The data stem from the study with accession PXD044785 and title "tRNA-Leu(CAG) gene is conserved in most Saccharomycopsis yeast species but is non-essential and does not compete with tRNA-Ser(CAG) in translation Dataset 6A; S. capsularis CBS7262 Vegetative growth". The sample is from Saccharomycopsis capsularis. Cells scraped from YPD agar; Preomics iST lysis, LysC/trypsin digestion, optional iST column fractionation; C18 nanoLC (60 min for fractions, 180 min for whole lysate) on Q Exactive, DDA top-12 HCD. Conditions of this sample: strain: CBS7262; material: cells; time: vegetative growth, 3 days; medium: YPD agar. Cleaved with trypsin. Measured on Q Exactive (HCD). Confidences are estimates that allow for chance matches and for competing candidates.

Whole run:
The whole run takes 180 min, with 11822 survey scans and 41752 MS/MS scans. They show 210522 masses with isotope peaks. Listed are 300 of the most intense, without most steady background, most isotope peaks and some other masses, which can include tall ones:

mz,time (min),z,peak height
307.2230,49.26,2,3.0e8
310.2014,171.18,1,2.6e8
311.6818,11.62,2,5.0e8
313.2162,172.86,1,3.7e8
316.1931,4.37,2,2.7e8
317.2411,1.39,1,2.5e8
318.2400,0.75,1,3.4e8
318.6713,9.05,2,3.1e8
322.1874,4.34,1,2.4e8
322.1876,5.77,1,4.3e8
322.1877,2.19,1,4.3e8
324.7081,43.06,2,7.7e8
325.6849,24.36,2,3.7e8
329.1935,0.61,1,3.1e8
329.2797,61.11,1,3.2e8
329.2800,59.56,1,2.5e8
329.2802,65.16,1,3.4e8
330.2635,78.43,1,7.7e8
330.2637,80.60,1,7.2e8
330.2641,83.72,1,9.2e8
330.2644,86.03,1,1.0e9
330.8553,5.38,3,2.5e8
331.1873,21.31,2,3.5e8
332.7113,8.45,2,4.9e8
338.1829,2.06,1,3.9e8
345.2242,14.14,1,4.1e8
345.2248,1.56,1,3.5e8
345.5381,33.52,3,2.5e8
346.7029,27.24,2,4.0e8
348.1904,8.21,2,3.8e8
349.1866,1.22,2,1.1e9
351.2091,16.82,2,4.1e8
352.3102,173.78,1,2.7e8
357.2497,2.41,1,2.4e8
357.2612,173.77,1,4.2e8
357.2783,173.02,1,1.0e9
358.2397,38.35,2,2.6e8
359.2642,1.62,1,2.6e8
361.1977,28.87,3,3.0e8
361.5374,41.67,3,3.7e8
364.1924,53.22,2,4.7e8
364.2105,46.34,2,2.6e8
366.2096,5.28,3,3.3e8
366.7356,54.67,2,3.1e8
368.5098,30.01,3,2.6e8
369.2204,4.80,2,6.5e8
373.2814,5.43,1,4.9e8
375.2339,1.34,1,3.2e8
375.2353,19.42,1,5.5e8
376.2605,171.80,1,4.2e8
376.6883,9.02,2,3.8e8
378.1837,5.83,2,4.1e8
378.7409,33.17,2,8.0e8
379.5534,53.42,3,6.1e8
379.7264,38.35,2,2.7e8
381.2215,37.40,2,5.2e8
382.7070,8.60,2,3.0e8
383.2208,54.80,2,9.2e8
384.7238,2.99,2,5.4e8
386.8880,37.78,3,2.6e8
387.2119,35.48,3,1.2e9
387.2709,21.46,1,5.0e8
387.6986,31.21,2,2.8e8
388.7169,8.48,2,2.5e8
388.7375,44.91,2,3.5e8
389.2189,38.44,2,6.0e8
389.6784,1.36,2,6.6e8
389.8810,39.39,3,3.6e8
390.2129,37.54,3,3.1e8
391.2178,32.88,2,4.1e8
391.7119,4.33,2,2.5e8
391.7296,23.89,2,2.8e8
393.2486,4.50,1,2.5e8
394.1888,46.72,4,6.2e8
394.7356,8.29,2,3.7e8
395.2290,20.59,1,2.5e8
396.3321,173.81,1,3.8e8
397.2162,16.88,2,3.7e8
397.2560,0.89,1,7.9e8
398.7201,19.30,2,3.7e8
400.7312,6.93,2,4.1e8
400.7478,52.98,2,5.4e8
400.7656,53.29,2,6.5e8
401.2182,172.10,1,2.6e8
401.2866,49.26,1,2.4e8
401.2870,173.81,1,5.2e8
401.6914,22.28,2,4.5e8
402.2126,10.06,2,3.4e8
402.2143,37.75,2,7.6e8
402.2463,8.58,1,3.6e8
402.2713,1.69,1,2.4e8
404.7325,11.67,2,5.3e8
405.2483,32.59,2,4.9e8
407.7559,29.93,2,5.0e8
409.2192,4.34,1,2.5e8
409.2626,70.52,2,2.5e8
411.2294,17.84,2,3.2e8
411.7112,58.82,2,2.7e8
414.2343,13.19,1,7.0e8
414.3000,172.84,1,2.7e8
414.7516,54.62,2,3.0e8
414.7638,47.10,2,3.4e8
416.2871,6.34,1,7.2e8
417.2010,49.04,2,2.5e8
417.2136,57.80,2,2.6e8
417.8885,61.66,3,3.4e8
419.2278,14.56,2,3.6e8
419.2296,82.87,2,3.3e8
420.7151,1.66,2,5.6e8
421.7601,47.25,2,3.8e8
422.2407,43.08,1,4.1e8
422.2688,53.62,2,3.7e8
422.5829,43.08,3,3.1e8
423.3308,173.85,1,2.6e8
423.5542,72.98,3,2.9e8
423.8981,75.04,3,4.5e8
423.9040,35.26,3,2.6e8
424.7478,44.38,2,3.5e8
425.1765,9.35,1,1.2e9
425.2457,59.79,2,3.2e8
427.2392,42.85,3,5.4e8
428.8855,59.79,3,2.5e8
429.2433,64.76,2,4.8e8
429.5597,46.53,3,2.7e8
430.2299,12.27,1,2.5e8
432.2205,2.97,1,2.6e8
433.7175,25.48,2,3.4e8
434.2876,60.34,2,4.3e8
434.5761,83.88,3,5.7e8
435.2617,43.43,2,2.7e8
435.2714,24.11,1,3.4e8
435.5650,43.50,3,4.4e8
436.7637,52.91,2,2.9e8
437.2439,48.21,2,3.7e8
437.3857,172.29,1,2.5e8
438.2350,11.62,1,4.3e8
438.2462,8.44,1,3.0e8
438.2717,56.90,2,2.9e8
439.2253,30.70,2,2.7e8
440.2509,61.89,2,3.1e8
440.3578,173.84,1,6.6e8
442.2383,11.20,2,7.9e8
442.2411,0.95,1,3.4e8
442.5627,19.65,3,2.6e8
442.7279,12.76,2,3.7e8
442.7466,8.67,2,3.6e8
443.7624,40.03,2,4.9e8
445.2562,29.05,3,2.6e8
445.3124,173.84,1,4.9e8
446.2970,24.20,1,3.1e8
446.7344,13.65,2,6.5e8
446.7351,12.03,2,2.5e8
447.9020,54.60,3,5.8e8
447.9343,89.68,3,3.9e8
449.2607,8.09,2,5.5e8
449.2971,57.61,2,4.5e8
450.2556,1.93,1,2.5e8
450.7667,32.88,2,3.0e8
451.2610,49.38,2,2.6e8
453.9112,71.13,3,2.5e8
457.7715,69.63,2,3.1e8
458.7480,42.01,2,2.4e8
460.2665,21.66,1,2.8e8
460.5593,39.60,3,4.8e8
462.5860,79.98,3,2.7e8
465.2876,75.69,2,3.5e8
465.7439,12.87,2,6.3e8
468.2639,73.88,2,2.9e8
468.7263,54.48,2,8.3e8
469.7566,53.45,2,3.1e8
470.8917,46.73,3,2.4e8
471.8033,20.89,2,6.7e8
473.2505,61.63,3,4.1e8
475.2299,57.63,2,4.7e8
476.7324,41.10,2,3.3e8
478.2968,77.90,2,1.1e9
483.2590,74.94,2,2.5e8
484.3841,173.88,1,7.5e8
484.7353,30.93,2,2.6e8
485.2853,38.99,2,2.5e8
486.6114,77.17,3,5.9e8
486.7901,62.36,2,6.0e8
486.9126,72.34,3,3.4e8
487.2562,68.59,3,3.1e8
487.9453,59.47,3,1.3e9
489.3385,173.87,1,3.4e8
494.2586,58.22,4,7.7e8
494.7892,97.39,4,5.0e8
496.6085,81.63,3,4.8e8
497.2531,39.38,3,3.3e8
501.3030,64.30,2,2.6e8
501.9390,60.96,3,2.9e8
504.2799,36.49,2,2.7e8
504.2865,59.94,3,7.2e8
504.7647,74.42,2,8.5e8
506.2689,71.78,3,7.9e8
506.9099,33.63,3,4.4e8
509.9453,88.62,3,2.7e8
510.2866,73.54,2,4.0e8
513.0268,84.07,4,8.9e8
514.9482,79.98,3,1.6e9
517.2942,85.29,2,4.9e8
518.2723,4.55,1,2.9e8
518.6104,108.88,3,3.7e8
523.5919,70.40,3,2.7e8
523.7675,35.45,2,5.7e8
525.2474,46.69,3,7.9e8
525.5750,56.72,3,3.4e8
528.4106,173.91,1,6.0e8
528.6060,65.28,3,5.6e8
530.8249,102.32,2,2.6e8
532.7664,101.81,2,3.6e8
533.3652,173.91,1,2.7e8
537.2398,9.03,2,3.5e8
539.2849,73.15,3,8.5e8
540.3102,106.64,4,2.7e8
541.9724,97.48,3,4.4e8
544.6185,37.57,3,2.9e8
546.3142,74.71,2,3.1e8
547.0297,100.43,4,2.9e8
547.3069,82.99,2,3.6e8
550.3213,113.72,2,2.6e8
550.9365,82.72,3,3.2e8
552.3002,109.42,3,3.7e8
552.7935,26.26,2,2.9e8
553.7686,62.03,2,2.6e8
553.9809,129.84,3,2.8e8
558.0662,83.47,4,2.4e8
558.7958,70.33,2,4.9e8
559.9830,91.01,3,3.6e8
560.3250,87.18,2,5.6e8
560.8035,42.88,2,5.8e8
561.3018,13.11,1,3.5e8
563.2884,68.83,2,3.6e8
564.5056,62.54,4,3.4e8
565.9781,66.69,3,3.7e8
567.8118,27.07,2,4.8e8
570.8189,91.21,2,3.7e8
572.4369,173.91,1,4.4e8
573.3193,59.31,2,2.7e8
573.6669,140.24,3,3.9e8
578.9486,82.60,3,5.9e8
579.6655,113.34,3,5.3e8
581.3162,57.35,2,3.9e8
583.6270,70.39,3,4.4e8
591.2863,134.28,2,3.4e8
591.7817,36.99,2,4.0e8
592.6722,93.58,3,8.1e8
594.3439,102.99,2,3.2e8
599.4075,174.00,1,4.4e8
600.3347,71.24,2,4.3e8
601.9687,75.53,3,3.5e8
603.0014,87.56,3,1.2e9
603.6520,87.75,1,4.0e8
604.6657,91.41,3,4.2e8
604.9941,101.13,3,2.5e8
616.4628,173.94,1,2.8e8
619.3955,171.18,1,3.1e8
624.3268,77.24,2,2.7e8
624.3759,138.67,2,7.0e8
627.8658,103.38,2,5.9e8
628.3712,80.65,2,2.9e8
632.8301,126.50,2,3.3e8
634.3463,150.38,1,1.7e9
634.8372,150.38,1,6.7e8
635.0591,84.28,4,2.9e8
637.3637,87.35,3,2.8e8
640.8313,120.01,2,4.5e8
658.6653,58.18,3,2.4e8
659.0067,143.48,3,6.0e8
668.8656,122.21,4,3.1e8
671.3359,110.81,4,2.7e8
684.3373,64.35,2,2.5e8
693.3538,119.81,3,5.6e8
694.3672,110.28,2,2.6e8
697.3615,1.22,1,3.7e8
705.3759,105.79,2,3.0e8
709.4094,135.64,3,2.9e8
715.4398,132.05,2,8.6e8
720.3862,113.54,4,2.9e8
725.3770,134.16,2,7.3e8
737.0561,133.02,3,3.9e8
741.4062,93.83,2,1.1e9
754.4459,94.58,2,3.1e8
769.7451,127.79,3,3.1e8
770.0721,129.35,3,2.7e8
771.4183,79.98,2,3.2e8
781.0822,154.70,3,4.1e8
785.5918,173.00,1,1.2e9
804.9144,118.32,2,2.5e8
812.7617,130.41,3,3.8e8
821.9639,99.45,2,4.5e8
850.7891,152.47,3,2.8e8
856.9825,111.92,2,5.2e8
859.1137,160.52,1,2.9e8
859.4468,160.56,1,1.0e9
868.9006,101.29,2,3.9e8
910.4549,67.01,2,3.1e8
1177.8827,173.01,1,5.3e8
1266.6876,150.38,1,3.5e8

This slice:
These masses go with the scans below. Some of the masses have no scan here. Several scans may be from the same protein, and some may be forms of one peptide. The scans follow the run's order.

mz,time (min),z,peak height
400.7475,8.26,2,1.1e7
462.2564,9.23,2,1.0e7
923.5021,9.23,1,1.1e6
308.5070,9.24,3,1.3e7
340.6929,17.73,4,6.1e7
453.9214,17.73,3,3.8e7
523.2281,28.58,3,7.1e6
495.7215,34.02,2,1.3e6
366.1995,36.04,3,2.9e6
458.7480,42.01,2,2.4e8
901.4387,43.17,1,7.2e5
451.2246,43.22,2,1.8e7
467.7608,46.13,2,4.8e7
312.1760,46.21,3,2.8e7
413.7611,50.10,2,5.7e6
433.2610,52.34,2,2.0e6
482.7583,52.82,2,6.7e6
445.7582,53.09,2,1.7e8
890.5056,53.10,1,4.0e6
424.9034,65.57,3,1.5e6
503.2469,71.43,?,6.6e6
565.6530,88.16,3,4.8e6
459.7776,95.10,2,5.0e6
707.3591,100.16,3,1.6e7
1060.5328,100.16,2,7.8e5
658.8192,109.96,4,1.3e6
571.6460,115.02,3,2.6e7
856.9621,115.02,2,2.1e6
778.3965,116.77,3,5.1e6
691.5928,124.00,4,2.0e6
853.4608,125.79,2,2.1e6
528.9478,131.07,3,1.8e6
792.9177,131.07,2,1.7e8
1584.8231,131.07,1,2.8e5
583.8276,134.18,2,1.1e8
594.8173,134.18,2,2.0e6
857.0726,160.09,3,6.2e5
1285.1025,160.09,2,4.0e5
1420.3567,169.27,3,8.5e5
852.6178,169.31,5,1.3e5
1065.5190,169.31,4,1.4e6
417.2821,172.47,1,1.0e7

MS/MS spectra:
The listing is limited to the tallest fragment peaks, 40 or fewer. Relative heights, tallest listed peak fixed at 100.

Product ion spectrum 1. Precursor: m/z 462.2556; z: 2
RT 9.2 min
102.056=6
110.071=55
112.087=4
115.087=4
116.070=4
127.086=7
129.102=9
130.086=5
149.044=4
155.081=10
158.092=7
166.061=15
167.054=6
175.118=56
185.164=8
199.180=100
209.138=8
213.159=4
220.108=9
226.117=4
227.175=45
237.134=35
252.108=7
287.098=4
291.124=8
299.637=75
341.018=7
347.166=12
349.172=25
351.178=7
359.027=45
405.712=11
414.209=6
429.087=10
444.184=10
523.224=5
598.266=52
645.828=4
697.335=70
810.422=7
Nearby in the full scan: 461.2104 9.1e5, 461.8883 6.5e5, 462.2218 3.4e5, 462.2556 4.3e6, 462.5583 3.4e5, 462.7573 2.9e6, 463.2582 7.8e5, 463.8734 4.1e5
Interpreted peaks:
- 110.071: H immonium
- 112.087: R-NH3 immonium
- 158.092: y(1)-NH3
- 175.118: y(1)
- 185.164: int. IV-CO
- 199.180: a(2)
- 209.138: int. VH-CO
- 213.159: int. IV
- 227.175: b(2)
- 237.134: int. VH
- 252.108: int. HN
- 287.098: int. NGD
- 291.124: y(5)-NH3 2+
- 299.637: y(5) 2+
- 347.166: y(3)
- 349.172: y(6) 2+
- 351.178: int. VHN
- 405.712: y(7) 2+
- 444.184: y(4)-NH3
- 598.266: y(5)
- 697.335: y(6)
- 810.422: y(7)
Assignment: IIVHNGDR - good, 95%

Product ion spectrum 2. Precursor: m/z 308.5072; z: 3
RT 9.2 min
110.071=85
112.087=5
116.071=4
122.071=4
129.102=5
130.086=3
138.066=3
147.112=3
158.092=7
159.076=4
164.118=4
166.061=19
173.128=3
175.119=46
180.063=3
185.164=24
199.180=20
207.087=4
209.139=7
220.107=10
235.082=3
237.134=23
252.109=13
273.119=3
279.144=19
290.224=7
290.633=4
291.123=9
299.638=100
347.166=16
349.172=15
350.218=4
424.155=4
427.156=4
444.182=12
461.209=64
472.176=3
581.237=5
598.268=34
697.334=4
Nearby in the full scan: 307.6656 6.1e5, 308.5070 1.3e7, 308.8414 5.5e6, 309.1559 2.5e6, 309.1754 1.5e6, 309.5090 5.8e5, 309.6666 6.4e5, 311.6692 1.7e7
Same neutral mass as scan 1, in a different charge state and at about the same time. Shared peaks include scan 1's y(1), y(3), y(5), y(5) 2+, y(6) and y(6) 2+.
Interpreted peaks:
- 110.071: H immonium
- 112.087: R-NH3 immonium
- 158.092: y(1)-NH3
- 175.119: y(1)
- 199.180: a(2)
- 209.139: int. VH-CO
- 237.134: int. VH
- 252.109: int. HN
- 273.119: y(2)-NH3
- 290.633: y(5)-H2O 2+
- 291.123: y(5)-NH3 2+
- 299.638: y(5) 2+
- 347.166: y(3)
- 349.172: y(6) 2+
- 350.218: int. IVH
- 424.155: int. HNGD
- 444.182: y(4)-NH3
- 461.209: y(4)
- 581.237: y(5)-NH3
- 598.268: y(5)
- 697.334: y(6)
Assignment: IIVHNGDR - firm, 99%

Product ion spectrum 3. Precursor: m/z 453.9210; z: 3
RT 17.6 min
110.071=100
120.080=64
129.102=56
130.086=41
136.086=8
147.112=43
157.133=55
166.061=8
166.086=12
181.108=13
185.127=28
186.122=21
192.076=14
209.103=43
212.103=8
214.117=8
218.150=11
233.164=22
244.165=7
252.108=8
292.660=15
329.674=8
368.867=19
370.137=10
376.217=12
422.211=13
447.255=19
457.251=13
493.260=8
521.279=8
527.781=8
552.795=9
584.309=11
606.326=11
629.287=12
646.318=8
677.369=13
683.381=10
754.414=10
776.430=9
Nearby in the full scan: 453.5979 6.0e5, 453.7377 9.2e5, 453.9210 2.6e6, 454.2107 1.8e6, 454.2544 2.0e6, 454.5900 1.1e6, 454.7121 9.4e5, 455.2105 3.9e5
Interpreted peaks:
- 110.071: H immonium
- 129.102: y(1)-H2O
- 130.086: y(1)-NH3
- 147.112: y(1)
- 157.133: a(2)
- 181.108: int. AH-CO
- 185.127: b(2)
- 186.122: int. NV-CO
- 209.103: int. AH
- 214.117: int. NV
- 218.150: y(2)
- 252.108: int. HN
- 292.660: y(6) 2+
- 368.867: y(11) 3+
- 376.217: y(4)
- 422.211: int. AHNV
- 447.255: y(5)
- 457.251: b(9) 2+
- 552.795: y(11) 2+
- 584.309: y(6)
- 606.326: b(6)
- 677.369: b(7)
- 683.381: y(7)
- 754.414: y(8)
- 776.430: b(8)
Assignment: ALAHNVAVHASAAK - firm, 99%

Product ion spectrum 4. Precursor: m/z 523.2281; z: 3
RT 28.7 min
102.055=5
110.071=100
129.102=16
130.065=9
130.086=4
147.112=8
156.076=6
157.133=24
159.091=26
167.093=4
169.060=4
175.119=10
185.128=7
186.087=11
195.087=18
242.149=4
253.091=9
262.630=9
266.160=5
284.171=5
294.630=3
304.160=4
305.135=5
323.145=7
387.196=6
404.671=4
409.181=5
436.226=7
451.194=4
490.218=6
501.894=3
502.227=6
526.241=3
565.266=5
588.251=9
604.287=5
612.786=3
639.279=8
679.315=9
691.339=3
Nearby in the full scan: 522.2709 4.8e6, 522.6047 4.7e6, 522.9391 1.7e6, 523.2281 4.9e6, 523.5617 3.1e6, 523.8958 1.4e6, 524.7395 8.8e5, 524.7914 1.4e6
Interpreted peaks:
- 102.055: E immonium
- 110.071: H immonium
- 159.091: W immonium
- 167.093: a(2)
- 175.119: y(1)
- 186.087: int. GQ
- 195.087: b(2)
- 242.149: int. QI
- 253.091: int. DH
- 262.630: y(4)-CH4SO 2+
- 294.630: y(4) 2+
- 304.160: y(2)
- 305.135: b(3)-H2O
- 323.145: b(3)
- 387.196: y(3)-CH4SO
- 436.226: b(4)
- 451.194: y(3)
- 501.894: prec-CH4SO 3+
- 565.266: b(5)
- 588.251: y(4)
- 639.279: y(5)-CH4SO
- 679.315: b(6)
Assignment: HGQIENWDHM(+15.99)ER - firm, 99%

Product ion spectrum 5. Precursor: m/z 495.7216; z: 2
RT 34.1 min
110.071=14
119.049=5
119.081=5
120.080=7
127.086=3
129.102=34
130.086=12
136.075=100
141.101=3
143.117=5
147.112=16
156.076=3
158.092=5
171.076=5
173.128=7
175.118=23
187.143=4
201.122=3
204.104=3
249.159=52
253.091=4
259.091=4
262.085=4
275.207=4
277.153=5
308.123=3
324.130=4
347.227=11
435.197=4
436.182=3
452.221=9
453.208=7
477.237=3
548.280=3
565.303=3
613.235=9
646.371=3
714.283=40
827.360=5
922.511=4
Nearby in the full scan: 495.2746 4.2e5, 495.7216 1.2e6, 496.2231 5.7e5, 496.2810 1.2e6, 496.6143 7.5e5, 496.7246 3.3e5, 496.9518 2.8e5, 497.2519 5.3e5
Interpreted peaks:
- 136.075: Y immonium
- 158.092: y(1)-NH3
- 175.118: y(1)
- 249.159: a(2)
- 262.085: int. TC(+57.02)
- 277.153: b(2)
- 435.197: y(3)-H2O
- 436.182: y(3)-NH3
- 453.208: y(3)
- 613.235: y(4)
- 714.283: y(5)
- 827.360: y(6)
Assignment: YITC(+57.02)YDR - firm, 98%

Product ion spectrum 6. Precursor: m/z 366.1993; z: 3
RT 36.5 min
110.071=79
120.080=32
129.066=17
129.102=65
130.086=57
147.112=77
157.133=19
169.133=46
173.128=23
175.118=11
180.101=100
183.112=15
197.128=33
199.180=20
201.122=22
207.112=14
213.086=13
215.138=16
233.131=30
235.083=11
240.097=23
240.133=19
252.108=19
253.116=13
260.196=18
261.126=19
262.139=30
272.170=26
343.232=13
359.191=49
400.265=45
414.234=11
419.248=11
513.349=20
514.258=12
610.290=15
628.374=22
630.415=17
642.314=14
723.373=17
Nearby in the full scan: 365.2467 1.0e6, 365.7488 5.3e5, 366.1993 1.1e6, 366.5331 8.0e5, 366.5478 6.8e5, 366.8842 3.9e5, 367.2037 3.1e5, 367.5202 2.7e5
Interpreted peaks:
- 110.071: H immonium
- 129.102: y(1)-H2O
- 130.086: y(1)-NH3
- 147.112: y(1)
- 180.101: y(3) 2+
- 197.128: b(2)-CH4SO
- 213.086: int. PD
- 233.131: a(2)
- 252.108: int. NH
- 261.126: b(2)
- 262.139: y(2)
- 359.191: y(3)
- 610.290: y(5)
- 723.373: y(6)
Assignment: IM(+15.99)LLNHPDK - firm, 99%

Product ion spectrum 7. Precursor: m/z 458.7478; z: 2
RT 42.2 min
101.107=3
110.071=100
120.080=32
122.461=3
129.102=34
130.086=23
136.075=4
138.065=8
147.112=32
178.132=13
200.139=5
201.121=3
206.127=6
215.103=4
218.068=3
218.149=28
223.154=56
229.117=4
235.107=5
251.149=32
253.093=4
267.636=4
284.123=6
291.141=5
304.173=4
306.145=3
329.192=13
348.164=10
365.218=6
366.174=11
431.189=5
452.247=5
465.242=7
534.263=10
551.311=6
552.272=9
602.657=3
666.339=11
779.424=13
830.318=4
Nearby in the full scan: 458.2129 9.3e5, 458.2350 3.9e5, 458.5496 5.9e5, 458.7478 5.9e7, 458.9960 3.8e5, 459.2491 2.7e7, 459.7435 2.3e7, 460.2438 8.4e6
Interpreted peaks:
- 101.107: K immonium
- 110.071: H immonium
- 120.080: F immonium
- 129.102: y(1)-H2O
- 130.086: y(1)-NH3
- 147.112: y(1)
- 200.139: y(2)-H2O
- 201.121: y(2)-NH3
- 215.103: int. DV
- 218.149: y(2)
- 223.154: a(2)
- 229.117: int. ID
- 235.107: int. SF
- 251.149: b(2)
- 267.636: b(5)-H2O 2+
- 306.145: int. SFA
- 348.164: b(3)-H2O
- 365.218: y(3)
- 366.174: b(3)
- 452.247: y(4)
- 465.242: b(4)
- 534.263: b(5)-H2O
- 551.311: y(5)
- 552.272: b(5)
- 666.339: y(6)
- 779.424: y(7)
Assignment: HIDVSFAK - firm, 99%

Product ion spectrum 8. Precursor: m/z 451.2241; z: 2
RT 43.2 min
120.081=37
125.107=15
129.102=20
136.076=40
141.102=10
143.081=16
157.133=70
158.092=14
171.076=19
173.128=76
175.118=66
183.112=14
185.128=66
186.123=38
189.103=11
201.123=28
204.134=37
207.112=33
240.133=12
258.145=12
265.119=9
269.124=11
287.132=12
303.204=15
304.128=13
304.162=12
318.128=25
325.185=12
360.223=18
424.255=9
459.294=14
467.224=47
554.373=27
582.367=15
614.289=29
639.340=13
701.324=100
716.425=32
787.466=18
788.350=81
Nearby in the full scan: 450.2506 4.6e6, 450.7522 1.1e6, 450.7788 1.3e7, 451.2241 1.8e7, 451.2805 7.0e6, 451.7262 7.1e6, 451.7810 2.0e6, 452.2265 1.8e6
Interpreted peaks:
- 120.081: F immonium
- 136.076: Y immonium
- 158.092: y(1)-NH3
- 173.128: a(2)
- 175.118: y(1)
- 183.112: b(2)-H2O
- 201.123: b(2)
- 287.132: y(2)-NH3
- 304.162: y(2)
- 467.224: y(3)
- 614.289: y(4)
- 701.324: y(5)
- 788.350: y(6)
Assignment: LSSFYER - firm, 99%

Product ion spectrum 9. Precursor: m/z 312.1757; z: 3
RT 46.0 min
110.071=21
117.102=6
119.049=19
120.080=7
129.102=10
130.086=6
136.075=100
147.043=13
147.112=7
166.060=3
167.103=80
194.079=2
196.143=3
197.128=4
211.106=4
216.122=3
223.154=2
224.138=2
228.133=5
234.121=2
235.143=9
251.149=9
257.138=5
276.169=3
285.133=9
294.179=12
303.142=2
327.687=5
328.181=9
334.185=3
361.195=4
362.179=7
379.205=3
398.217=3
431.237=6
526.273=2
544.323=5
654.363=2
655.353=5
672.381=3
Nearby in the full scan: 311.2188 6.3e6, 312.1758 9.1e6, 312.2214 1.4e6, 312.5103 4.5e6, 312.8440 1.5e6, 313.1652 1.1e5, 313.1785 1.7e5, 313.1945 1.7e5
Interpreted peaks:
- 110.071: H immonium
- 120.080: F immonium
- 129.102: y(1)-H2O
- 130.086: y(1)-NH3
- 136.075: Y immonium
- 147.112: y(1)
- 216.122: y(3) 2+
- 223.154: int. IH-CO
- 228.133: int. VQ
- 235.143: a(2)
- 251.149: int. IH
- 257.138: int. HF-CO
- 276.169: y(2)-H2O
- 285.133: int. HF
- 294.179: y(2)
- 328.181: y(5)-NH3 2+
- 379.205: int. QIH
- 398.217: int. IHF
- 431.237: y(3)
- 526.273: int. QIHF
- 544.323: y(4)
- 655.353: y(5)-NH3
- 672.381: y(5)
Assignment: YVQIHFK - firm, 99%

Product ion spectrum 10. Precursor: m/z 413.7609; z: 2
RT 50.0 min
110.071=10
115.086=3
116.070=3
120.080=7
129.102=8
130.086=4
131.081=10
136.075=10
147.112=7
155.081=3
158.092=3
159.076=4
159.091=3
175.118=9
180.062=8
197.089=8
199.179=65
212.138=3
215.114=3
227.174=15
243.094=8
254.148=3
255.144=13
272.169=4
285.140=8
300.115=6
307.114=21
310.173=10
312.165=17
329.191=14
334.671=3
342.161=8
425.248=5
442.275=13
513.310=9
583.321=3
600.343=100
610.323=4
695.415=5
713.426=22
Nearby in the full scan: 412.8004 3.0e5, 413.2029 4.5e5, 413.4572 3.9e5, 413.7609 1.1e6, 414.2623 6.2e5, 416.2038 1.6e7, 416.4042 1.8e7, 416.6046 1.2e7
Interpreted peaks:
- 131.081: int. SA-CO
- 155.081: int. GP
- 158.092: y(1)-NH3
- 159.076: int. SA
- 175.118: y(1)
- 199.179: a(2)
- 227.174: b(2)
- 255.144: y(2)-NH3
- 272.169: y(2)
- 312.165: y(3)-NH3
- 329.191: y(3)
- 425.248: y(4)-NH3
- 442.275: y(4)
- 513.310: y(5)
- 583.321: y(6)-NH3
- 600.343: y(6)
- 695.415: y(7)-H2O
- 713.426: y(7)
Assignment: ILSALGPR - firm, 99%

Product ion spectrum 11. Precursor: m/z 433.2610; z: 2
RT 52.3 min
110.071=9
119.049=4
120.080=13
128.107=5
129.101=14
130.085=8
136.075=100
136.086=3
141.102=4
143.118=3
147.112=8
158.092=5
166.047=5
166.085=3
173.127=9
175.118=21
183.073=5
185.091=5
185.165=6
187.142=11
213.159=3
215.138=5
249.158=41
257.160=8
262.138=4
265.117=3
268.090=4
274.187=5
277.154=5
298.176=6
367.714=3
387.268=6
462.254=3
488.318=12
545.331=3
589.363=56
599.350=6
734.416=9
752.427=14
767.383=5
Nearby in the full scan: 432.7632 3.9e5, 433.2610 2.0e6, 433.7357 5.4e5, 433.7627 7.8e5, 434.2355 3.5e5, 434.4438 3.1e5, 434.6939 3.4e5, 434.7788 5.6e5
Interpreted peaks:
- 136.075: Y immonium
- 158.092: y(1)-NH3
- 175.118: y(1)
- 185.165: int. LV-CO
- 187.142: int. TL-CO
- 213.159: int. LV
- 215.138: int. TL
- 249.158: a(2)
- 257.160: y(2)-NH3
- 265.117: int. YT
- 274.187: y(2)
- 277.154: b(2)
- 367.714: y(6)-H2O 2+
- 387.268: y(3)
- 488.318: y(4)
- 589.363: y(5)
- 734.416: y(6)-H2O
- 752.427: y(6)
Assignment: LYTTLVR - firm, 99%

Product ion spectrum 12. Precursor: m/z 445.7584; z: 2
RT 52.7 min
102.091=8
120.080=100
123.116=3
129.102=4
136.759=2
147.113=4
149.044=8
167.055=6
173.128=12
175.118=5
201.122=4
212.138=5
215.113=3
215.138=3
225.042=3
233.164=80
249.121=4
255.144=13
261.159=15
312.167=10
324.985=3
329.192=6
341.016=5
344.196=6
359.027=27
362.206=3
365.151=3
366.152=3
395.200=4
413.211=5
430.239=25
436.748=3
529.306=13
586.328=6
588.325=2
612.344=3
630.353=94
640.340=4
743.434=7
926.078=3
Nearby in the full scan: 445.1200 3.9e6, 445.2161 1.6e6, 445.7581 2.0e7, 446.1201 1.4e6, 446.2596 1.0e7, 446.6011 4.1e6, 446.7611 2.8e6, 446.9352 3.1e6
Interpreted peaks:
- 120.080: F immonium
- 173.128: int. TV-CO
- 175.118: y(1)
- 201.122: int. TV
- 215.138: int. IT
- 233.164: a(2)
- 255.144: y(2)-NH3
- 261.159: b(2)
- 312.167: y(3)-NH3
- 329.192: y(3)
- 344.196: b(3)-H2O
- 362.206: b(3)
- 413.211: y(4)-NH3
- 430.239: y(4)
- 436.748: prec-H2O 2+
- 529.306: y(5)
- 612.344: y(6)-H2O
- 630.353: y(6)
- 743.434: y(7)
Assignment: FITVTGPR - firm, 99%

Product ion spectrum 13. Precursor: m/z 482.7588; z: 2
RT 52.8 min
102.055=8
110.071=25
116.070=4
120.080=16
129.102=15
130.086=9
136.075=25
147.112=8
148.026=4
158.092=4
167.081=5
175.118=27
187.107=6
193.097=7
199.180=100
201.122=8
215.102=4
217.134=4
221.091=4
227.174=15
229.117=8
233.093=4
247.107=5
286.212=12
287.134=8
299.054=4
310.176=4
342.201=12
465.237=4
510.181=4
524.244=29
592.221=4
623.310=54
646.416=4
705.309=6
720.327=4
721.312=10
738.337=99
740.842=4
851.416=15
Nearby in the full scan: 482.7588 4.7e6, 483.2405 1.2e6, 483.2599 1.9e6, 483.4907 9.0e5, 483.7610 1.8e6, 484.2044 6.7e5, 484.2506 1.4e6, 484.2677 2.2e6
Interpreted peaks:
- 102.055: E immonium
- 136.075: Y immonium
- 158.092: y(1)-NH3
- 175.118: y(1)
- 187.107: int. DV-CO
- 193.097: int. GY-CO
- 199.180: a(2)
- 201.122: int. ID-CO
- 215.102: int. DV
- 221.091: int. GY
- 227.174: b(2)
- 229.117: int. ID
- 287.134: y(2)-NH3
- 342.201: b(3)
- 524.244: y(4)
- 623.310: y(5)
- 720.327: y(6)-H2O
- 721.312: y(6)-NH3
- 738.337: y(6)
- 851.416: y(7)
Assignment: IIDVGYER - firm, 99%

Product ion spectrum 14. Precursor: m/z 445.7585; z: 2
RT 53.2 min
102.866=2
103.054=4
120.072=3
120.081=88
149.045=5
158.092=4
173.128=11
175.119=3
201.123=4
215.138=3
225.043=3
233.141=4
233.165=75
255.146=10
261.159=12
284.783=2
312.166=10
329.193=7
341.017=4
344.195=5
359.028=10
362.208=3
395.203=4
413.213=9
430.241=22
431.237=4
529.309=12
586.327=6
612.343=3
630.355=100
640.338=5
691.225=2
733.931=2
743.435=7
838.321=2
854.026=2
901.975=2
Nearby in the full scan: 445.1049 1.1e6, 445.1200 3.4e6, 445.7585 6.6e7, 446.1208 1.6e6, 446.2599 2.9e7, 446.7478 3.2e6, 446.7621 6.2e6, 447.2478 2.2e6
Same precursor as scan 12. Shared peaks include scan 12's b(2), b(3), y(1), y(3), y(4), y(5), y(6) and y(7).
Interpreted peaks:
- 120.081: F immonium
- 158.092: y(1)-NH3
- 173.128: int. TV-CO
- 175.119: y(1)
- 201.123: int. TV
- 215.138: int. IT
- 233.165: a(2)
- 255.146: y(2)-NH3
- 261.159: b(2)
- 312.166: y(3)-NH3
- 329.193: y(3)
- 344.195: b(3)-H2O
- 362.208: b(3)
- 413.213: y(4)-NH3
- 430.241: y(4)
- 529.309: y(5)
- 612.343: y(6)-H2O
- 630.355: y(6)
- 743.435: y(7)
Assignment: FITVTGPR - firm, 99%

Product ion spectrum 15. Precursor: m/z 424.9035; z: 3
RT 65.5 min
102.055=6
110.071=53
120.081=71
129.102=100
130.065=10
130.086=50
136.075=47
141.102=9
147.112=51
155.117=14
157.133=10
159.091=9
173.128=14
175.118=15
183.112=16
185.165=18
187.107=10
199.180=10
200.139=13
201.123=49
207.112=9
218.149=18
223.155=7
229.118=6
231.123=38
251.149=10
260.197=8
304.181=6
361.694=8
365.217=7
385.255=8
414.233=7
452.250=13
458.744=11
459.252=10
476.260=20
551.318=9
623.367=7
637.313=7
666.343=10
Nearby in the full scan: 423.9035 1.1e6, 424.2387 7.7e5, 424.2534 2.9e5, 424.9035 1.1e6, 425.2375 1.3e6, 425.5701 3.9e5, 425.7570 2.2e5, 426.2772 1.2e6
Compared with scan 7, the neutral mass is about 356.21 Da heavier. Shared peaks include that scan's y(1), y(2), y(3), y(4), y(5) and y(6).
Interpreted peaks:
- 110.071: H immonium
- 120.081: F immonium
- 129.102: y(1)-H2O
- 130.086: y(1)-NH3
- 147.112: y(1)
- 183.112: y(3) 2+
- 187.107: int. VS
- 200.139: y(2)-H2O
- 201.123: a(2)
- 218.149: y(2)
- 223.155: int. HI-CO
- 229.118: b(2)
- 251.149: int. HI
- 304.181: b(5) 2+
- 361.694: b(6) 2+
- 365.217: y(3)
- 452.250: y(4)
- 458.744: y(8) 2+
- 476.260: b(4)-H2O
- 551.318: y(5)
- 666.343: y(6)
Assignment: DLKHIDVSFAK - firm, 99%

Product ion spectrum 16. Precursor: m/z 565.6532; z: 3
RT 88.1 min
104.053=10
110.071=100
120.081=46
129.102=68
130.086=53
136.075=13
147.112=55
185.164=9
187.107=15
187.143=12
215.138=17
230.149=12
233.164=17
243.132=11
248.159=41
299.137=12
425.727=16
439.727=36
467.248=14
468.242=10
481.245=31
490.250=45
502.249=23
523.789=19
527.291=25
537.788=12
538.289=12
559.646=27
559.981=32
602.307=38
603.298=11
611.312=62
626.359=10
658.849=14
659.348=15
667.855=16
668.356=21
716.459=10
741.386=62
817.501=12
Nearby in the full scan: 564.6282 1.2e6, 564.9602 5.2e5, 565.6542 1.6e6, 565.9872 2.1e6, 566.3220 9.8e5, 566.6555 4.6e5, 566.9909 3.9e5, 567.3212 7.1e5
Interpreted peaks:
- 110.071: H immonium
- 129.102: y(1)-H2O
- 130.086: y(1)-NH3
- 147.112: y(1)
- 187.143: int. TI-CO
- 215.138: int. TI
- 230.149: y(2)-H2O
- 243.132: int. IE
- 248.159: y(2)
- 439.727: b(7) 2+
- 481.245: b(8)-H2O 2+
- 490.250: b(8) 2+
- 527.291: b(4)
- 537.788: b(9)-H2O 2+
- 538.289: b(9)-H2O 2+ isotope
- 559.646: prec-H2O 3+
- 559.981: prec-NH3 3+
- 602.307: b(10)-H2O 2+
- 611.312: b(10) 2+
- 626.359: b(5)
- 658.849: b(11)-H2O 2+
- 659.348: b(11)-H2O 2+ isotope
- 667.855: b(11) 2+
- 668.356: b(11) 2+ isotope
- 716.459: y(6)
- 741.386: b(6)
- 817.501: y(7)
Assignment: RLQEVDHTIELLTK - firm, 99%

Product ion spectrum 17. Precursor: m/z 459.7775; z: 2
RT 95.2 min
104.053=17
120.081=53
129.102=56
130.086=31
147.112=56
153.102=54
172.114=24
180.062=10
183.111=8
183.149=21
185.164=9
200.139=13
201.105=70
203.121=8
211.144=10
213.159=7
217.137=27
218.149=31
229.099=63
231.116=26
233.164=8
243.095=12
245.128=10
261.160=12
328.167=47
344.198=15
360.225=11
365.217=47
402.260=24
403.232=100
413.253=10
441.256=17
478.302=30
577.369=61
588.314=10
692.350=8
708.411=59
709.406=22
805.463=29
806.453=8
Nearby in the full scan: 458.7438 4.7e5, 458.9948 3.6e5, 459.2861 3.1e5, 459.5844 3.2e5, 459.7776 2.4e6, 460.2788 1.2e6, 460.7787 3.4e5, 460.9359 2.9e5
Interpreted peaks:
- 104.053: M immonium
- 120.081: F immonium
- 129.102: y(1)-H2O
- 130.086: y(1)-NH3
- 147.112: y(1)
- 183.149: a(2)
- 185.164: int. VI-CO
- 200.139: y(2)-H2O
- 201.105: int. PM-CO
- 203.121: int. MV-CO
- 211.144: b(2)
- 213.159: int. VI
- 218.149: y(2)
- 229.099: int. PM
- 231.116: int. MV
- 233.164: int. IF-CO
- 261.160: int. IF
- 328.167: int. PMV
- 344.198: int. MVI
- 360.225: int. VIF
- 365.217: y(3)
- 403.232: y(7) 2+
- 441.256: b(4)
- 478.302: y(4)
- 577.369: y(5)
- 708.411: y(6)
- 805.463: y(7)
Assignment: IPMVIFAK - firm, 99%

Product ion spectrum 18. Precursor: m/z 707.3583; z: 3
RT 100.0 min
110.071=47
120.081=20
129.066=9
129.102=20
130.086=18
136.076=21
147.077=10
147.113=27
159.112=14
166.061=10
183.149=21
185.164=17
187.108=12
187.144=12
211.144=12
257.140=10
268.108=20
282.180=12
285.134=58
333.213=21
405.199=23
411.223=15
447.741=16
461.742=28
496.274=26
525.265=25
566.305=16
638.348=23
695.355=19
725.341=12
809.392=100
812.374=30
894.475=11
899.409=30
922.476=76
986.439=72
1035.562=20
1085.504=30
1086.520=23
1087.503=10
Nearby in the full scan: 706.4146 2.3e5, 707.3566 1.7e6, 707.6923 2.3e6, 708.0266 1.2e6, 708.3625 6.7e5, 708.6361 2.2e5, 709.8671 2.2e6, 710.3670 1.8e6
Interpreted peaks:
- 110.071: H immonium
- 120.081: F immonium
- 129.102: y(1)-H2O
- 130.086: y(1)-NH3
- 136.076: Y immonium
- 147.113: y(1)
- 159.112: int. VS-CO
- 183.149: int. PL-CO
- 187.108: int. VS
- 211.144: int. PL
- 257.140: a(2)
- 282.180: int. PLA
- 285.134: b(2)
- 333.213: y(3)
- 405.199: b(7) 2+
- 411.223: int. PLAE
- 461.742: b(8) 2+
- 496.274: y(4)
- 525.265: int. PLAEN
- 566.305: b(5)
- 638.348: int. PLAENI
- 695.355: b(6)
- 725.341: y(6)
- 809.392: b(7)
- 812.374: y(7)
- 894.475: a(8)
- 899.409: y(8)
- 922.476: b(8)
- 986.439: y(9)
- 1035.562: b(9)
- 1085.504: y(10)
Assignment: FHPLAENILVSSSNDYSVK - firm, 99%

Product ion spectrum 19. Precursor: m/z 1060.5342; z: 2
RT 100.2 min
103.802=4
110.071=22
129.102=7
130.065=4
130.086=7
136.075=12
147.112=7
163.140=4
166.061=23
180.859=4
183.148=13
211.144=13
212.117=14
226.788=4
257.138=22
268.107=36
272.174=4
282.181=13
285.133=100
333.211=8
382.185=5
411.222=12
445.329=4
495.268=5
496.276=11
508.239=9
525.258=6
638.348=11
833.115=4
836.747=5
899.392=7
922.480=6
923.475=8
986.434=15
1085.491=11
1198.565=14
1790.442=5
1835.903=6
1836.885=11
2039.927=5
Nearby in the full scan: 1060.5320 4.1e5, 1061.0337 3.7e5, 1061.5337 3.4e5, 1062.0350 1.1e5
Same neutral mass as scan 18, in a different charge state and at about the same time. Recurring here: that scan's b(2), b(8), y(1), y(3), y(4), y(8), y(9) and y(10).
Interpreted peaks:
- 110.071: H immonium
- 129.102: y(1)-H2O
- 130.086: y(1)-NH3
- 136.075: Y immonium
- 147.112: y(1)
- 183.148: int. PL-CO
- 211.144: int. PL
- 257.138: a(2)
- 282.181: int. PLA
- 285.133: b(2)
- 333.211: y(3)
- 382.185: b(3)
- 411.222: int. PLAE
- 495.268: b(4)
- 496.276: y(4)
- 638.348: int. PLAENI
- 899.392: y(8)
- 922.480: b(8)
- 986.434: y(9)
- 1085.491: y(10)
- 1835.903: y(17)
Assignment: FHPLAENILVSSSNDYSVK - firm, 99%

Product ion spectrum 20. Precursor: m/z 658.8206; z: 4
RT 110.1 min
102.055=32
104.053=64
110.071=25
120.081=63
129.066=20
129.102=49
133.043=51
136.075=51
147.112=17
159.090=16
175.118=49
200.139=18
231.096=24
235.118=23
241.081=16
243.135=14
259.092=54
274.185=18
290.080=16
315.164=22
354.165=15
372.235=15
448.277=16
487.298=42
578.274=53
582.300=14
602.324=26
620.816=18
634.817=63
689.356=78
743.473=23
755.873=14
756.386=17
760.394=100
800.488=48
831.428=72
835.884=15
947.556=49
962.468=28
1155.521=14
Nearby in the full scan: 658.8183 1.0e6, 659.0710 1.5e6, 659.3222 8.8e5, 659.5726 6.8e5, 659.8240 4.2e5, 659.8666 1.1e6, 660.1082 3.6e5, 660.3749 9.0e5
Interpreted peaks:
- 102.055: E immonium
- 104.053: M immonium
- 110.071: H immonium
- 133.043: C(cam) immonium
- 136.075: Y immonium
- 175.118: y(1)
- 200.139: b(2)
- 235.118: int. PH
- 243.135: int. IE
- 274.185: y(2)
- 290.080: int. EC(+57.02)
- 315.164: b(3)
- 487.298: y(4)
- 578.274: b(11) 2+
- 582.300: int. PHAYI
- 602.324: y(5)
- 634.817: b(12) 2+
- 689.356: y(6)
- 755.873: b(14) 2+
- 760.394: y(7)
- 831.428: y(8)
- 835.884: b(15) 2+
- 962.468: y(9)
Assignment: AKDPHAYISGDIIEC(+57.02)MAASDNVVR - firm, 99%

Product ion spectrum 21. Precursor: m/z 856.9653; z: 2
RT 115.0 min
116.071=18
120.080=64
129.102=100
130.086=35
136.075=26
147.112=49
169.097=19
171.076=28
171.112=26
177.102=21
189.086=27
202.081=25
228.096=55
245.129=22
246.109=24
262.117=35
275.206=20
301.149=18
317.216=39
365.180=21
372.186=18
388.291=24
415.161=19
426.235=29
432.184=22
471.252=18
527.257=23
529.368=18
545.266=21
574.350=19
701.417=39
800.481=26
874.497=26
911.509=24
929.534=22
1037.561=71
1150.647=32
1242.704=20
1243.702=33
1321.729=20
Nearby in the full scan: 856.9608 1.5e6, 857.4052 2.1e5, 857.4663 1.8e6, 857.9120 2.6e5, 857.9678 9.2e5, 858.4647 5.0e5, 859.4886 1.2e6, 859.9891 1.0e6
Interpreted peaks:
- 120.080: F immonium
- 129.102: y(1)-H2O
- 130.086: y(1)-NH3
- 136.075: Y immonium
- 147.112: y(1)
- 171.076: b(2)-H2O
- 171.112: int. GL
- 189.086: b(2)
- 202.081: int. NS
- 228.096: b(3)-H2O
- 246.109: b(3)
- 262.117: int. GFG
- 275.206: y(2)
- 301.149: int. NSV
- 372.186: int. NSVA
- 388.291: y(3)
- 432.184: b(5)-H2O
- 545.266: b(6)-H2O
- 574.350: y(5)
- 874.497: y(8)
- 1037.561: y(9)
- 1150.647: y(10)
Assignment: STGFGLIYNSVADLKK - firm, 99%

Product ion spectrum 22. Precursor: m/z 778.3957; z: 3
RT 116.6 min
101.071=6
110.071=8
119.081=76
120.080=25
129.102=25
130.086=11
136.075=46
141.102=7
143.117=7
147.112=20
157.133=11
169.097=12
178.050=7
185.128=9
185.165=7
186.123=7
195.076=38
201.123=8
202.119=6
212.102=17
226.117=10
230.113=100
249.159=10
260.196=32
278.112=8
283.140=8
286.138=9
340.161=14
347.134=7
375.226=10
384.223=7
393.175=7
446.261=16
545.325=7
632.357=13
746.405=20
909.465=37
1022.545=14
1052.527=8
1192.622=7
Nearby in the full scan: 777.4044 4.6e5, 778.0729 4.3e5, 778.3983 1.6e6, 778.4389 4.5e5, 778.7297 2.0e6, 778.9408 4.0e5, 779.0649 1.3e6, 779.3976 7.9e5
Interpreted peaks:
- 101.071: Q immonium
- 120.080: F immonium
- 129.102: y(1)-H2O
- 130.086: y(1)-NH3
- 136.075: Y immonium
- 147.112: y(1)
- 202.119: a(2)
- 212.102: b(2)-H2O
- 230.113: b(2)
- 260.196: y(2)
- 278.112: int. YN
- 286.138: int. VAD
- 375.226: y(3)
- 393.175: b(3)
- 446.261: y(4)
- 545.325: y(5)
- 632.357: y(6)
- 746.405: y(7)
- 909.465: y(8)
- 1022.545: y(9)
- 1052.527: y(20) 2+
Assignment: TQYGGGK(+57.02)STGFGLIYNSVADLK - tentative, 60%

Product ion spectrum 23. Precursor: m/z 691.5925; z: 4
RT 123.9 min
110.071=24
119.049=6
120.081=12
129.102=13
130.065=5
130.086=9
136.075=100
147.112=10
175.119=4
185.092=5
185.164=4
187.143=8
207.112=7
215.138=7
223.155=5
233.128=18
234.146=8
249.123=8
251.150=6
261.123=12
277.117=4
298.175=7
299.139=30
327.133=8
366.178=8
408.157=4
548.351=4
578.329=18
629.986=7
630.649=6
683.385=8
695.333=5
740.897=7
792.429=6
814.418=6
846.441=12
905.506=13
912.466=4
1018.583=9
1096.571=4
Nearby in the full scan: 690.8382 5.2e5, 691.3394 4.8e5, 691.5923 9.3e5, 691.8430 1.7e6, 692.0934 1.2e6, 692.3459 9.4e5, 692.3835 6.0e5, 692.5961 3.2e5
Interpreted peaks:
- 110.071: H immonium
- 120.081: F immonium
- 129.102: y(1)-H2O
- 130.086: y(1)-NH3
- 136.075: Y immonium
- 147.112: y(1)
- 187.143: int. TL-CO
- 215.138: int. TL
- 223.155: int. LH-CO
- 233.128: int. YP-CO
- 234.146: y(2)
- 249.123: int. FT
- 251.150: int. LH
- 261.123: int. YP
- 298.175: y(5) 2+
- 683.385: y(12) 2+
- 846.441: y(8)
- 1096.571: y(10)
Assignment: YFASMAYPYMNGRLHLGHGFTLSK via the M+2 peak - fair, 80%; else YFASMAYPYMN(+0.98)GRLHLGHGFTLSK via the M+1 peak - speculative, 5%

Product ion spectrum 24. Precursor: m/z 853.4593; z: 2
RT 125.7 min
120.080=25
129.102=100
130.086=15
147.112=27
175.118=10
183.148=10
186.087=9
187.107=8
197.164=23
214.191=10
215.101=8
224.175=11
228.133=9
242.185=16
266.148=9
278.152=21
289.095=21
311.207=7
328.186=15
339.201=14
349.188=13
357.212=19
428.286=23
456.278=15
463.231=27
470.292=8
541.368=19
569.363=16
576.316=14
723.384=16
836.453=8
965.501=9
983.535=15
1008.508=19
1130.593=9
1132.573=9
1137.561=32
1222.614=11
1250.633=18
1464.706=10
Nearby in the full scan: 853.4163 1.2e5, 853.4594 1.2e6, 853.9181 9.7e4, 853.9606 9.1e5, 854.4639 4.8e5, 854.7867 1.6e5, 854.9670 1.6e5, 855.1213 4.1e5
Interpreted peaks:
- 120.080: F immonium
- 129.102: y(1)-H2O
- 130.086: y(1)-NH3
- 147.112: y(1)
- 186.087: int. NA
- 187.107: int. DV-CO
- 214.191: a(2)
- 215.101: int. DV
- 224.175: b(2)-H2O
- 228.133: int. IN
- 242.185: b(2)
- 278.152: y(2)
- 328.186: int. LDV
- 339.201: b(3)-H2O
- 349.188: y(3)
- 357.212: b(3)
- 428.286: a(4)
- 456.278: b(4)
- 463.231: y(4)
- 541.368: a(5)
- 569.363: b(5)
- 576.316: y(5)
- 723.384: y(6)
- 836.453: y(7)
- 965.501: y(8)
- 983.535: b(9)
- 1130.593: b(10)
- 1137.561: y(10)
- 1250.633: y(11)
Assignment: KLDVIGDEIFINAMK - firm, 99%

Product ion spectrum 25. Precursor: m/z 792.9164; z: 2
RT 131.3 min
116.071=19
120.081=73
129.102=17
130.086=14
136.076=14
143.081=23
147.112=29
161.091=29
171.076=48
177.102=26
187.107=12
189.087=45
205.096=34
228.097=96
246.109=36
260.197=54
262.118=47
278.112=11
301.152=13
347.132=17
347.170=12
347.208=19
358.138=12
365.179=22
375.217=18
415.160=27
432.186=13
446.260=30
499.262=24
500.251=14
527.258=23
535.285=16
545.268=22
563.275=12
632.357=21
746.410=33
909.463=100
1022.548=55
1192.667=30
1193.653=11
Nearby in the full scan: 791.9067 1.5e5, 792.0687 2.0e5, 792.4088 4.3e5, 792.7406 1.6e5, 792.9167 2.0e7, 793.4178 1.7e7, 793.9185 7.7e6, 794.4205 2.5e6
Compared with scan 21, the neutral mass is about 128.10 Da lighter. Recurring here: scan 21's b(2), b(3) and y(1). Moved by the same mass: that scan's y(3) to 260.197 (y(2) here), y(5) to 446.260 (y(4) here), y(8) to 746.410 (y(7) here), y(9) to 909.463 (y(8) here), y(10) to 1022.548 (y(9) here).
Interpreted peaks:
- 120.081: F immonium
- 129.102: y(1)-H2O
- 130.086: y(1)-NH3
- 136.076: Y immonium
- 147.112: y(1)
- 161.091: a(2)
- 171.076: b(2)-H2O
- 177.102: int. GF-CO
- 187.107: int. SV
- 189.087: b(2)
- 205.096: int. GF
- 228.097: b(3)-H2O
- 246.109: b(3)
- 260.197: y(2)
- 262.118: int. GFG
- 278.112: int. YN
- 301.152: int. NSV
- 375.217: y(3)
- 432.186: b(5)-H2O
- 446.260: y(4)
- 535.285: a(6)
- 545.268: b(6)-H2O
- 563.275: b(6)
- 632.357: y(6)
- 746.410: y(7)
- 909.463: y(8)
- 1022.548: y(9)
- 1192.667: y(11)
Assignment: STGFGLIYNSVADLK - firm, 99%

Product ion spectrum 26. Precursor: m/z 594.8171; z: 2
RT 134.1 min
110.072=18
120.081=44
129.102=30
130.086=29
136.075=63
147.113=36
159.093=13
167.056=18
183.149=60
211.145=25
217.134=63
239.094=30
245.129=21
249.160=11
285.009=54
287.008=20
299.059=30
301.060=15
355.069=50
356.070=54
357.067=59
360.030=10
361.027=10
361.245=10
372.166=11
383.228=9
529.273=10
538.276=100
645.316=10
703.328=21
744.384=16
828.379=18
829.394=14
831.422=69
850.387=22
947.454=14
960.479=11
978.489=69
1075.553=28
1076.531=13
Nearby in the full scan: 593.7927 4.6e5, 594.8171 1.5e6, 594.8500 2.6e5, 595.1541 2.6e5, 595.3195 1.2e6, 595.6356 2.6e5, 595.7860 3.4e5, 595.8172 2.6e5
Interpreted peaks:
- 120.081: F immonium
- 129.102: y(1)-H2O
- 130.086: y(1)-NH3
- 147.113: y(1)
- 183.149: a(2)
- 211.145: b(2)
- 217.134: int. PF-CO
- 245.129: int. PF
- 361.245: y(3)
- 529.273: y(9)-H2O 2+
- 538.276: y(9) 2+
- 645.316: y(5)
- 744.384: y(6)
- 828.379: b(7)
- 831.422: y(7)
- 960.479: y(8)-H2O
- 978.489: y(8)
- 1075.553: y(9)
Assignment: LPFSVFDLTK + a sodium ion in place of a proton (+21.982 Da) (site open) - good, 90%

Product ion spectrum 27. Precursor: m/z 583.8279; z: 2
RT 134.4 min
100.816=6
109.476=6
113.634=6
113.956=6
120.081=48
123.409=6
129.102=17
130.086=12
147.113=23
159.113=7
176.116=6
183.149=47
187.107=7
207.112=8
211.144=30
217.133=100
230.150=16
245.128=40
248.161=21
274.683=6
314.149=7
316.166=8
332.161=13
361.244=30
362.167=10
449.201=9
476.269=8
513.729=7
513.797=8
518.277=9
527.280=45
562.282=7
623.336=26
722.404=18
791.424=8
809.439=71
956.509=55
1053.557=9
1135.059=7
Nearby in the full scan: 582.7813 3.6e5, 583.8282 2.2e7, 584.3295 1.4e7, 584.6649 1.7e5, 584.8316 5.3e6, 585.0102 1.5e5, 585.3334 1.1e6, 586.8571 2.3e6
Compared with scan 26, the neutral mass is about 21.98 Da lighter. The peaks in common include that scan's b(2), y(1) and y(3). Moved by the same mass: that scan's y(5) to 623.336, y(6) to 722.404, y(7) to 809.439, y(8) to 956.509, y(9) to 1053.557.
Interpreted peaks:
- 120.081: F immonium
- 129.102: y(1)-H2O
- 130.086: y(1)-NH3
- 147.113: y(1)
- 159.113: int. SV-CO
- 183.149: a(2)
- 187.107: int. SV
- 211.144: b(2)
- 217.133: int. PF-CO
- 230.150: y(2)-H2O
- 245.128: int. PF
- 248.161: y(2)
- 314.149: int. PFS-H2O
- 332.161: int. PFS
- 361.244: y(3)
- 362.167: int. VFD
- 449.201: int. SVFD
- 476.269: y(4)
- 518.277: y(9)-H2O 2+
- 527.280: y(9) 2+
- 623.336: y(5)
- 722.404: y(6)
- 791.424: y(7)-H2O
- 809.439: y(7)
- 956.509: y(8)
- 1053.557: y(9)
Assignment: LPFSVFDLTK - firm, 99%

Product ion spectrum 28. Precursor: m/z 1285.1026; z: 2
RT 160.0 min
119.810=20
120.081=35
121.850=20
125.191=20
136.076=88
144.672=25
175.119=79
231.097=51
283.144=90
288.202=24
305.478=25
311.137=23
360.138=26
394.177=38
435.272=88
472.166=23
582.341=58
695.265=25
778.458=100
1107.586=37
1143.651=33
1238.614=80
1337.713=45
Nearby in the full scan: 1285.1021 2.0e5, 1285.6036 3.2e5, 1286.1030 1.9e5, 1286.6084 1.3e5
Interpreted peaks:
- 120.081: F immonium
- 136.076: Y immonium
- 175.119: y(1)
- 231.097: int. TE
- 283.144: a(2)
- 288.202: y(2)
- 311.137: b(2)
- 360.138: int. TEE
- 394.177: b(3)-H2O
- 435.272: y(3)
- 582.341: y(4)
- 778.458: y(6)
- 1107.586: y(9)
- 1238.614: y(10)
- 1337.713: y(11)
Assignment: FYTEEGNYDLVMNNTPVFFIR - good, 90%

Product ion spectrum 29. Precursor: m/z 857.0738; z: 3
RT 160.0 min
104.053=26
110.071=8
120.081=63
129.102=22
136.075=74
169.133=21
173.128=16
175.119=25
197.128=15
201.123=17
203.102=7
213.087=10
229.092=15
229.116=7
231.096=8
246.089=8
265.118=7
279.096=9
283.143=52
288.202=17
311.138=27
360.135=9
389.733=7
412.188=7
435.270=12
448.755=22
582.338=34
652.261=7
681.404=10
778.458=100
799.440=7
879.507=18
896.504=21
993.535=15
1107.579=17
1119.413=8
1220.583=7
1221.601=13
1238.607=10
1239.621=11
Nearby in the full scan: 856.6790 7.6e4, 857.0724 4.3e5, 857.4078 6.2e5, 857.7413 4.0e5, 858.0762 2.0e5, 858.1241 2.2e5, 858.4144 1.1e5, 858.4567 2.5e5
The same neutral mass as scan 28, at another charge and at about the same time. The peaks in common include scan 28's b(2), y(1), y(2), y(3), y(4) and y(6).
Interpreted peaks:
- 104.053: M immonium
- 120.081: F immonium
- 136.075: Y immonium
- 169.133: int. PV-CO
- 175.119: y(1)
- 197.128: int. PV
- 201.123: int. DL-CO
- 203.102: int. TE-CO
- 213.087: int. TE-H2O
- 229.092: int. NN
- 229.116: int. DL
- 231.096: int. TE
- 246.089: int. MN
- 265.118: int. YT
- 279.096: int. YD
- 283.143: a(2)
- 288.202: y(2)
- 311.138: b(2)
- 360.135: int. MNN
- 389.733: y(6) 2+
- 412.188: b(3)
- 435.270: y(3)
- 582.338: y(4)
- 652.261: b(5)-H2O
- 681.404: y(5)
- 778.458: y(6)
- 879.507: y(7)
- 1119.413: b(9)
- 1221.601: y(10)-NH3
Assignment: FYTEEGNYDLVMNNTPVFFIR - firm, 99%

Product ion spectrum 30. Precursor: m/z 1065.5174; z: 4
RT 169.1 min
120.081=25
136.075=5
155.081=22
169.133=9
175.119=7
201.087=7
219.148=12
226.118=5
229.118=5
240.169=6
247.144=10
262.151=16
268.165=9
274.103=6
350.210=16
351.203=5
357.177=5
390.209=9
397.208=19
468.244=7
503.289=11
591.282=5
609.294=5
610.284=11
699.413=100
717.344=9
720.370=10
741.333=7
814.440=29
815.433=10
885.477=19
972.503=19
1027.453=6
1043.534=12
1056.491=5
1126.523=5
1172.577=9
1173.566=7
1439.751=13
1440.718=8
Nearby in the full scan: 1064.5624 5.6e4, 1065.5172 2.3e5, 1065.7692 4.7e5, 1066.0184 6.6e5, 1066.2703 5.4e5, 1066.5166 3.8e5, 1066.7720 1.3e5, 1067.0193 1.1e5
Interpreted peaks:
- 120.081: F immonium
- 136.075: Y immonium
- 155.081: int. PG
- 175.119: y(1)
- 201.087: int. AE
- 219.148: a(2)
- 226.118: int. PQ
- 229.118: int. EV
- 247.144: b(2)
- 262.151: y(2)
- 268.165: int. PGI
- 274.103: int. SAD
- 350.210: y(6) 2+
- 357.177: int. LNE
- 390.209: y(3)
- 397.208: int. PGIE
- 468.244: int. PGIEA
- 503.289: y(4)
- 699.413: y(6)
- 717.344: b(6)
- 720.370: y(14) 2+
- 814.440: y(7)
- 885.477: y(8)
- 972.503: y(9)
- 1043.534: y(10)
- 1056.491: b(9)
- 1172.577: y(11)
- 1439.751: y(14)
Assignment: FVLNENPQNYFAEVEQAAFSPSHTVPGIEASADPVLQSR - good, 90%

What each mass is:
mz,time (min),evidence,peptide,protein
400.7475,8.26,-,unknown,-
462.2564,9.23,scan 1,IIVHNGDR,L8 (A0AAV5QSU0)
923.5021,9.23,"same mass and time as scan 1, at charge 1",IIVHNGDR,L8 (A0AAV5QSU0)
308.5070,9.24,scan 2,IIVHNGDR,L8 (A0AAV5QSU0)
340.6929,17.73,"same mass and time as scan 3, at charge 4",ALAHNVAVHASAAK,a variant or close relative of Catalase (A0AAV5QE31)
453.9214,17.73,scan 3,ALAHNVAVHASAAK,a variant or close relative of Catalase (A0AAV5QE31)
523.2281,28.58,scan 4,HGQIENWDHM(+15.99)ER,Actin-related protein 3 (A0AAV5QL51)
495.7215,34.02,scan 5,YITC(+57.02)YDR,serine C-palmitoyltransferase (A0AAV5QR88)
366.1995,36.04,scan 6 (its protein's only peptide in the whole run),IM(+15.99)LLNHPDK,Mitochondrial import inner membrane translocase subunit TIM14 (A0AAV5QME3) (rests on one peptide)
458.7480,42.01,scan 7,HIDVSFAK,L8 (A0AAV5QSU0)
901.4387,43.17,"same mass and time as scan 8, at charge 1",LSSFYER,V-type proton ATPase catalytic subunit A (A0AAV5QGJ1)
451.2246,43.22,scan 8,LSSFYER,V-type proton ATPase catalytic subunit A (A0AAV5QGJ1)
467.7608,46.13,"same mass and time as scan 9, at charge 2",YVQIHFK,Catalase (A0AAV5QE31)
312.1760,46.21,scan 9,YVQIHFK,Catalase (A0AAV5QE31)
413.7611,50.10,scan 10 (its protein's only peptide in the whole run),ILSALGPR,Signal recognition particle subunit (A0AAV5QNY6) (rests on one peptide)
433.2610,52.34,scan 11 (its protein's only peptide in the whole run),LYTTLVR,Glutathione S-transferase omega-like 2 (A0AAV5QI95) (rests on one peptide)
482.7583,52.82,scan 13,IIDVGYER,Actin-related protein 3 (A0AAV5QL51)
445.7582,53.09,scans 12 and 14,FITVTGPR,L8 (A0AAV5QSU0)
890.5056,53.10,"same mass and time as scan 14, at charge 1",FITVTGPR,L8 (A0AAV5QSU0)
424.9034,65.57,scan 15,DLKHIDVSFAK,L8 (A0AAV5QSU0)
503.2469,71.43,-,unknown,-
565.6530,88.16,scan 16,RLQEVDHTIELLTK,Large ribosomal subunit protein mL60 (A0AAV5QUI0)
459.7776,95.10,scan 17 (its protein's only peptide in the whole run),IPMVIFAK,Uroporphyrinogen decarboxylase (A0AAV5QPI9) (rests on one peptide)
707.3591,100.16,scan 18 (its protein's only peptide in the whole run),FHPLAENILVSSSNDYSVK,Coronin (A0AAV5QPL8) (rests on one peptide)
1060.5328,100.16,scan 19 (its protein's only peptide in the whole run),FHPLAENILVSSSNDYSVK,Coronin (A0AAV5QPL8) (rests on one peptide)
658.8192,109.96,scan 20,AKDPHAYISGDIIEC(+57.02)MAASDNVVR,Mannose-6-phosphate isomerase (A0AAV5QE56)
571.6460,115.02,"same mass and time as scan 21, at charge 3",STGFGLIYNSVADLKK,40S ribosomal protein S24 (A0AAV5QRH9)
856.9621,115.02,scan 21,STGFGLIYNSVADLKK,40S ribosomal protein S24 (A0AAV5QRH9)
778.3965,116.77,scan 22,TQYGGGK(+57.02)STGFGLIYNSVADLK (uncertain),"40S ribosomal protein S24 (A0AAV5QRH9), if the peptide is right"
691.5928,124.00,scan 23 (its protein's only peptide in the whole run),YFASMAYPYMNGRLHLGHGFTLSK via the M+2 peak (uncertain),leucine--tRNA ligase (A0AAV5QFK0) (rests on one peptide)
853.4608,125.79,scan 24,KLDVIGDEIFINAMK,"Fructose-1,6-bisphosphatase (A0AAV5QLR1)"
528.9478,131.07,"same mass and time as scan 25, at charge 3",STGFGLIYNSVADLK,40S ribosomal protein S24 (A0AAV5QRH9)
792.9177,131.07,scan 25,STGFGLIYNSVADLK,40S ribosomal protein S24 (A0AAV5QRH9)
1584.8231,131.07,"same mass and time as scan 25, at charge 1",STGFGLIYNSVADLK,40S ribosomal protein S24 (A0AAV5QRH9)
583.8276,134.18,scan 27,LPFSVFDLTK,Catalase (A0AAV5QE31)
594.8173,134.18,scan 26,"LPFSVFDLTK and a sodium ion in place of a proton (+21.982 Da), position not fixed by the fragments",Catalase (A0AAV5QE31)
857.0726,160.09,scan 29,FYTEEGNYDLVMNNTPVFFIR,Catalase (A0AAV5QE31)
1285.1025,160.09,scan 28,FYTEEGNYDLVMNNTPVFFIR,Catalase (A0AAV5QE31)
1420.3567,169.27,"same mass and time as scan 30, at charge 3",FVLNENPQNYFAEVEQAAFSPSHTVPGIEASADPVLQSR,Catalase (A0AAV5QE31)
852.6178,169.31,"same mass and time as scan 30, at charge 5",FVLNENPQNYFAEVEQAAFSPSHTVPGIEASADPVLQSR,Catalase (A0AAV5QE31)
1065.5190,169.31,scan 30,FVLNENPQNYFAEVEQAAFSPSHTVPGIEASADPVLQSR,Catalase (A0AAV5QE31)
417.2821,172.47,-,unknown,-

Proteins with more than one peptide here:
- Scans 1, 2, 7, 12, 14 and 15: 4 peptides of L8 (DASC09_048840, A0AAV5QSU0, Saccharomycopsis crataegensis). These scans cover residues 24-31, 37-47 and 55-62 of its 191 residues.
- Scans 3, 9, 26, 27, 28, 29 and 30: 5 peptides of Catalase (DASC09_003310, A0AAV5QE31, Saccharomycopsis crataegensis) or of its close relatives.
- Scans 4 and 13: 2 peptides of Actin-related protein 3 (DASC09_028270, A0AAV5QL51, Saccharomycopsis crataegensis). These scans cover residues 99-110 and 283-290 of its 430 residues.
- Scans 21 and 25: 2 peptides of 40S ribosomal protein S24 (DASC09_046640, A0AAV5QRH9, Saccharomycopsis crataegensis). These scans cover residues 69-84 of its 135 residues. Scan 22 may belong here too.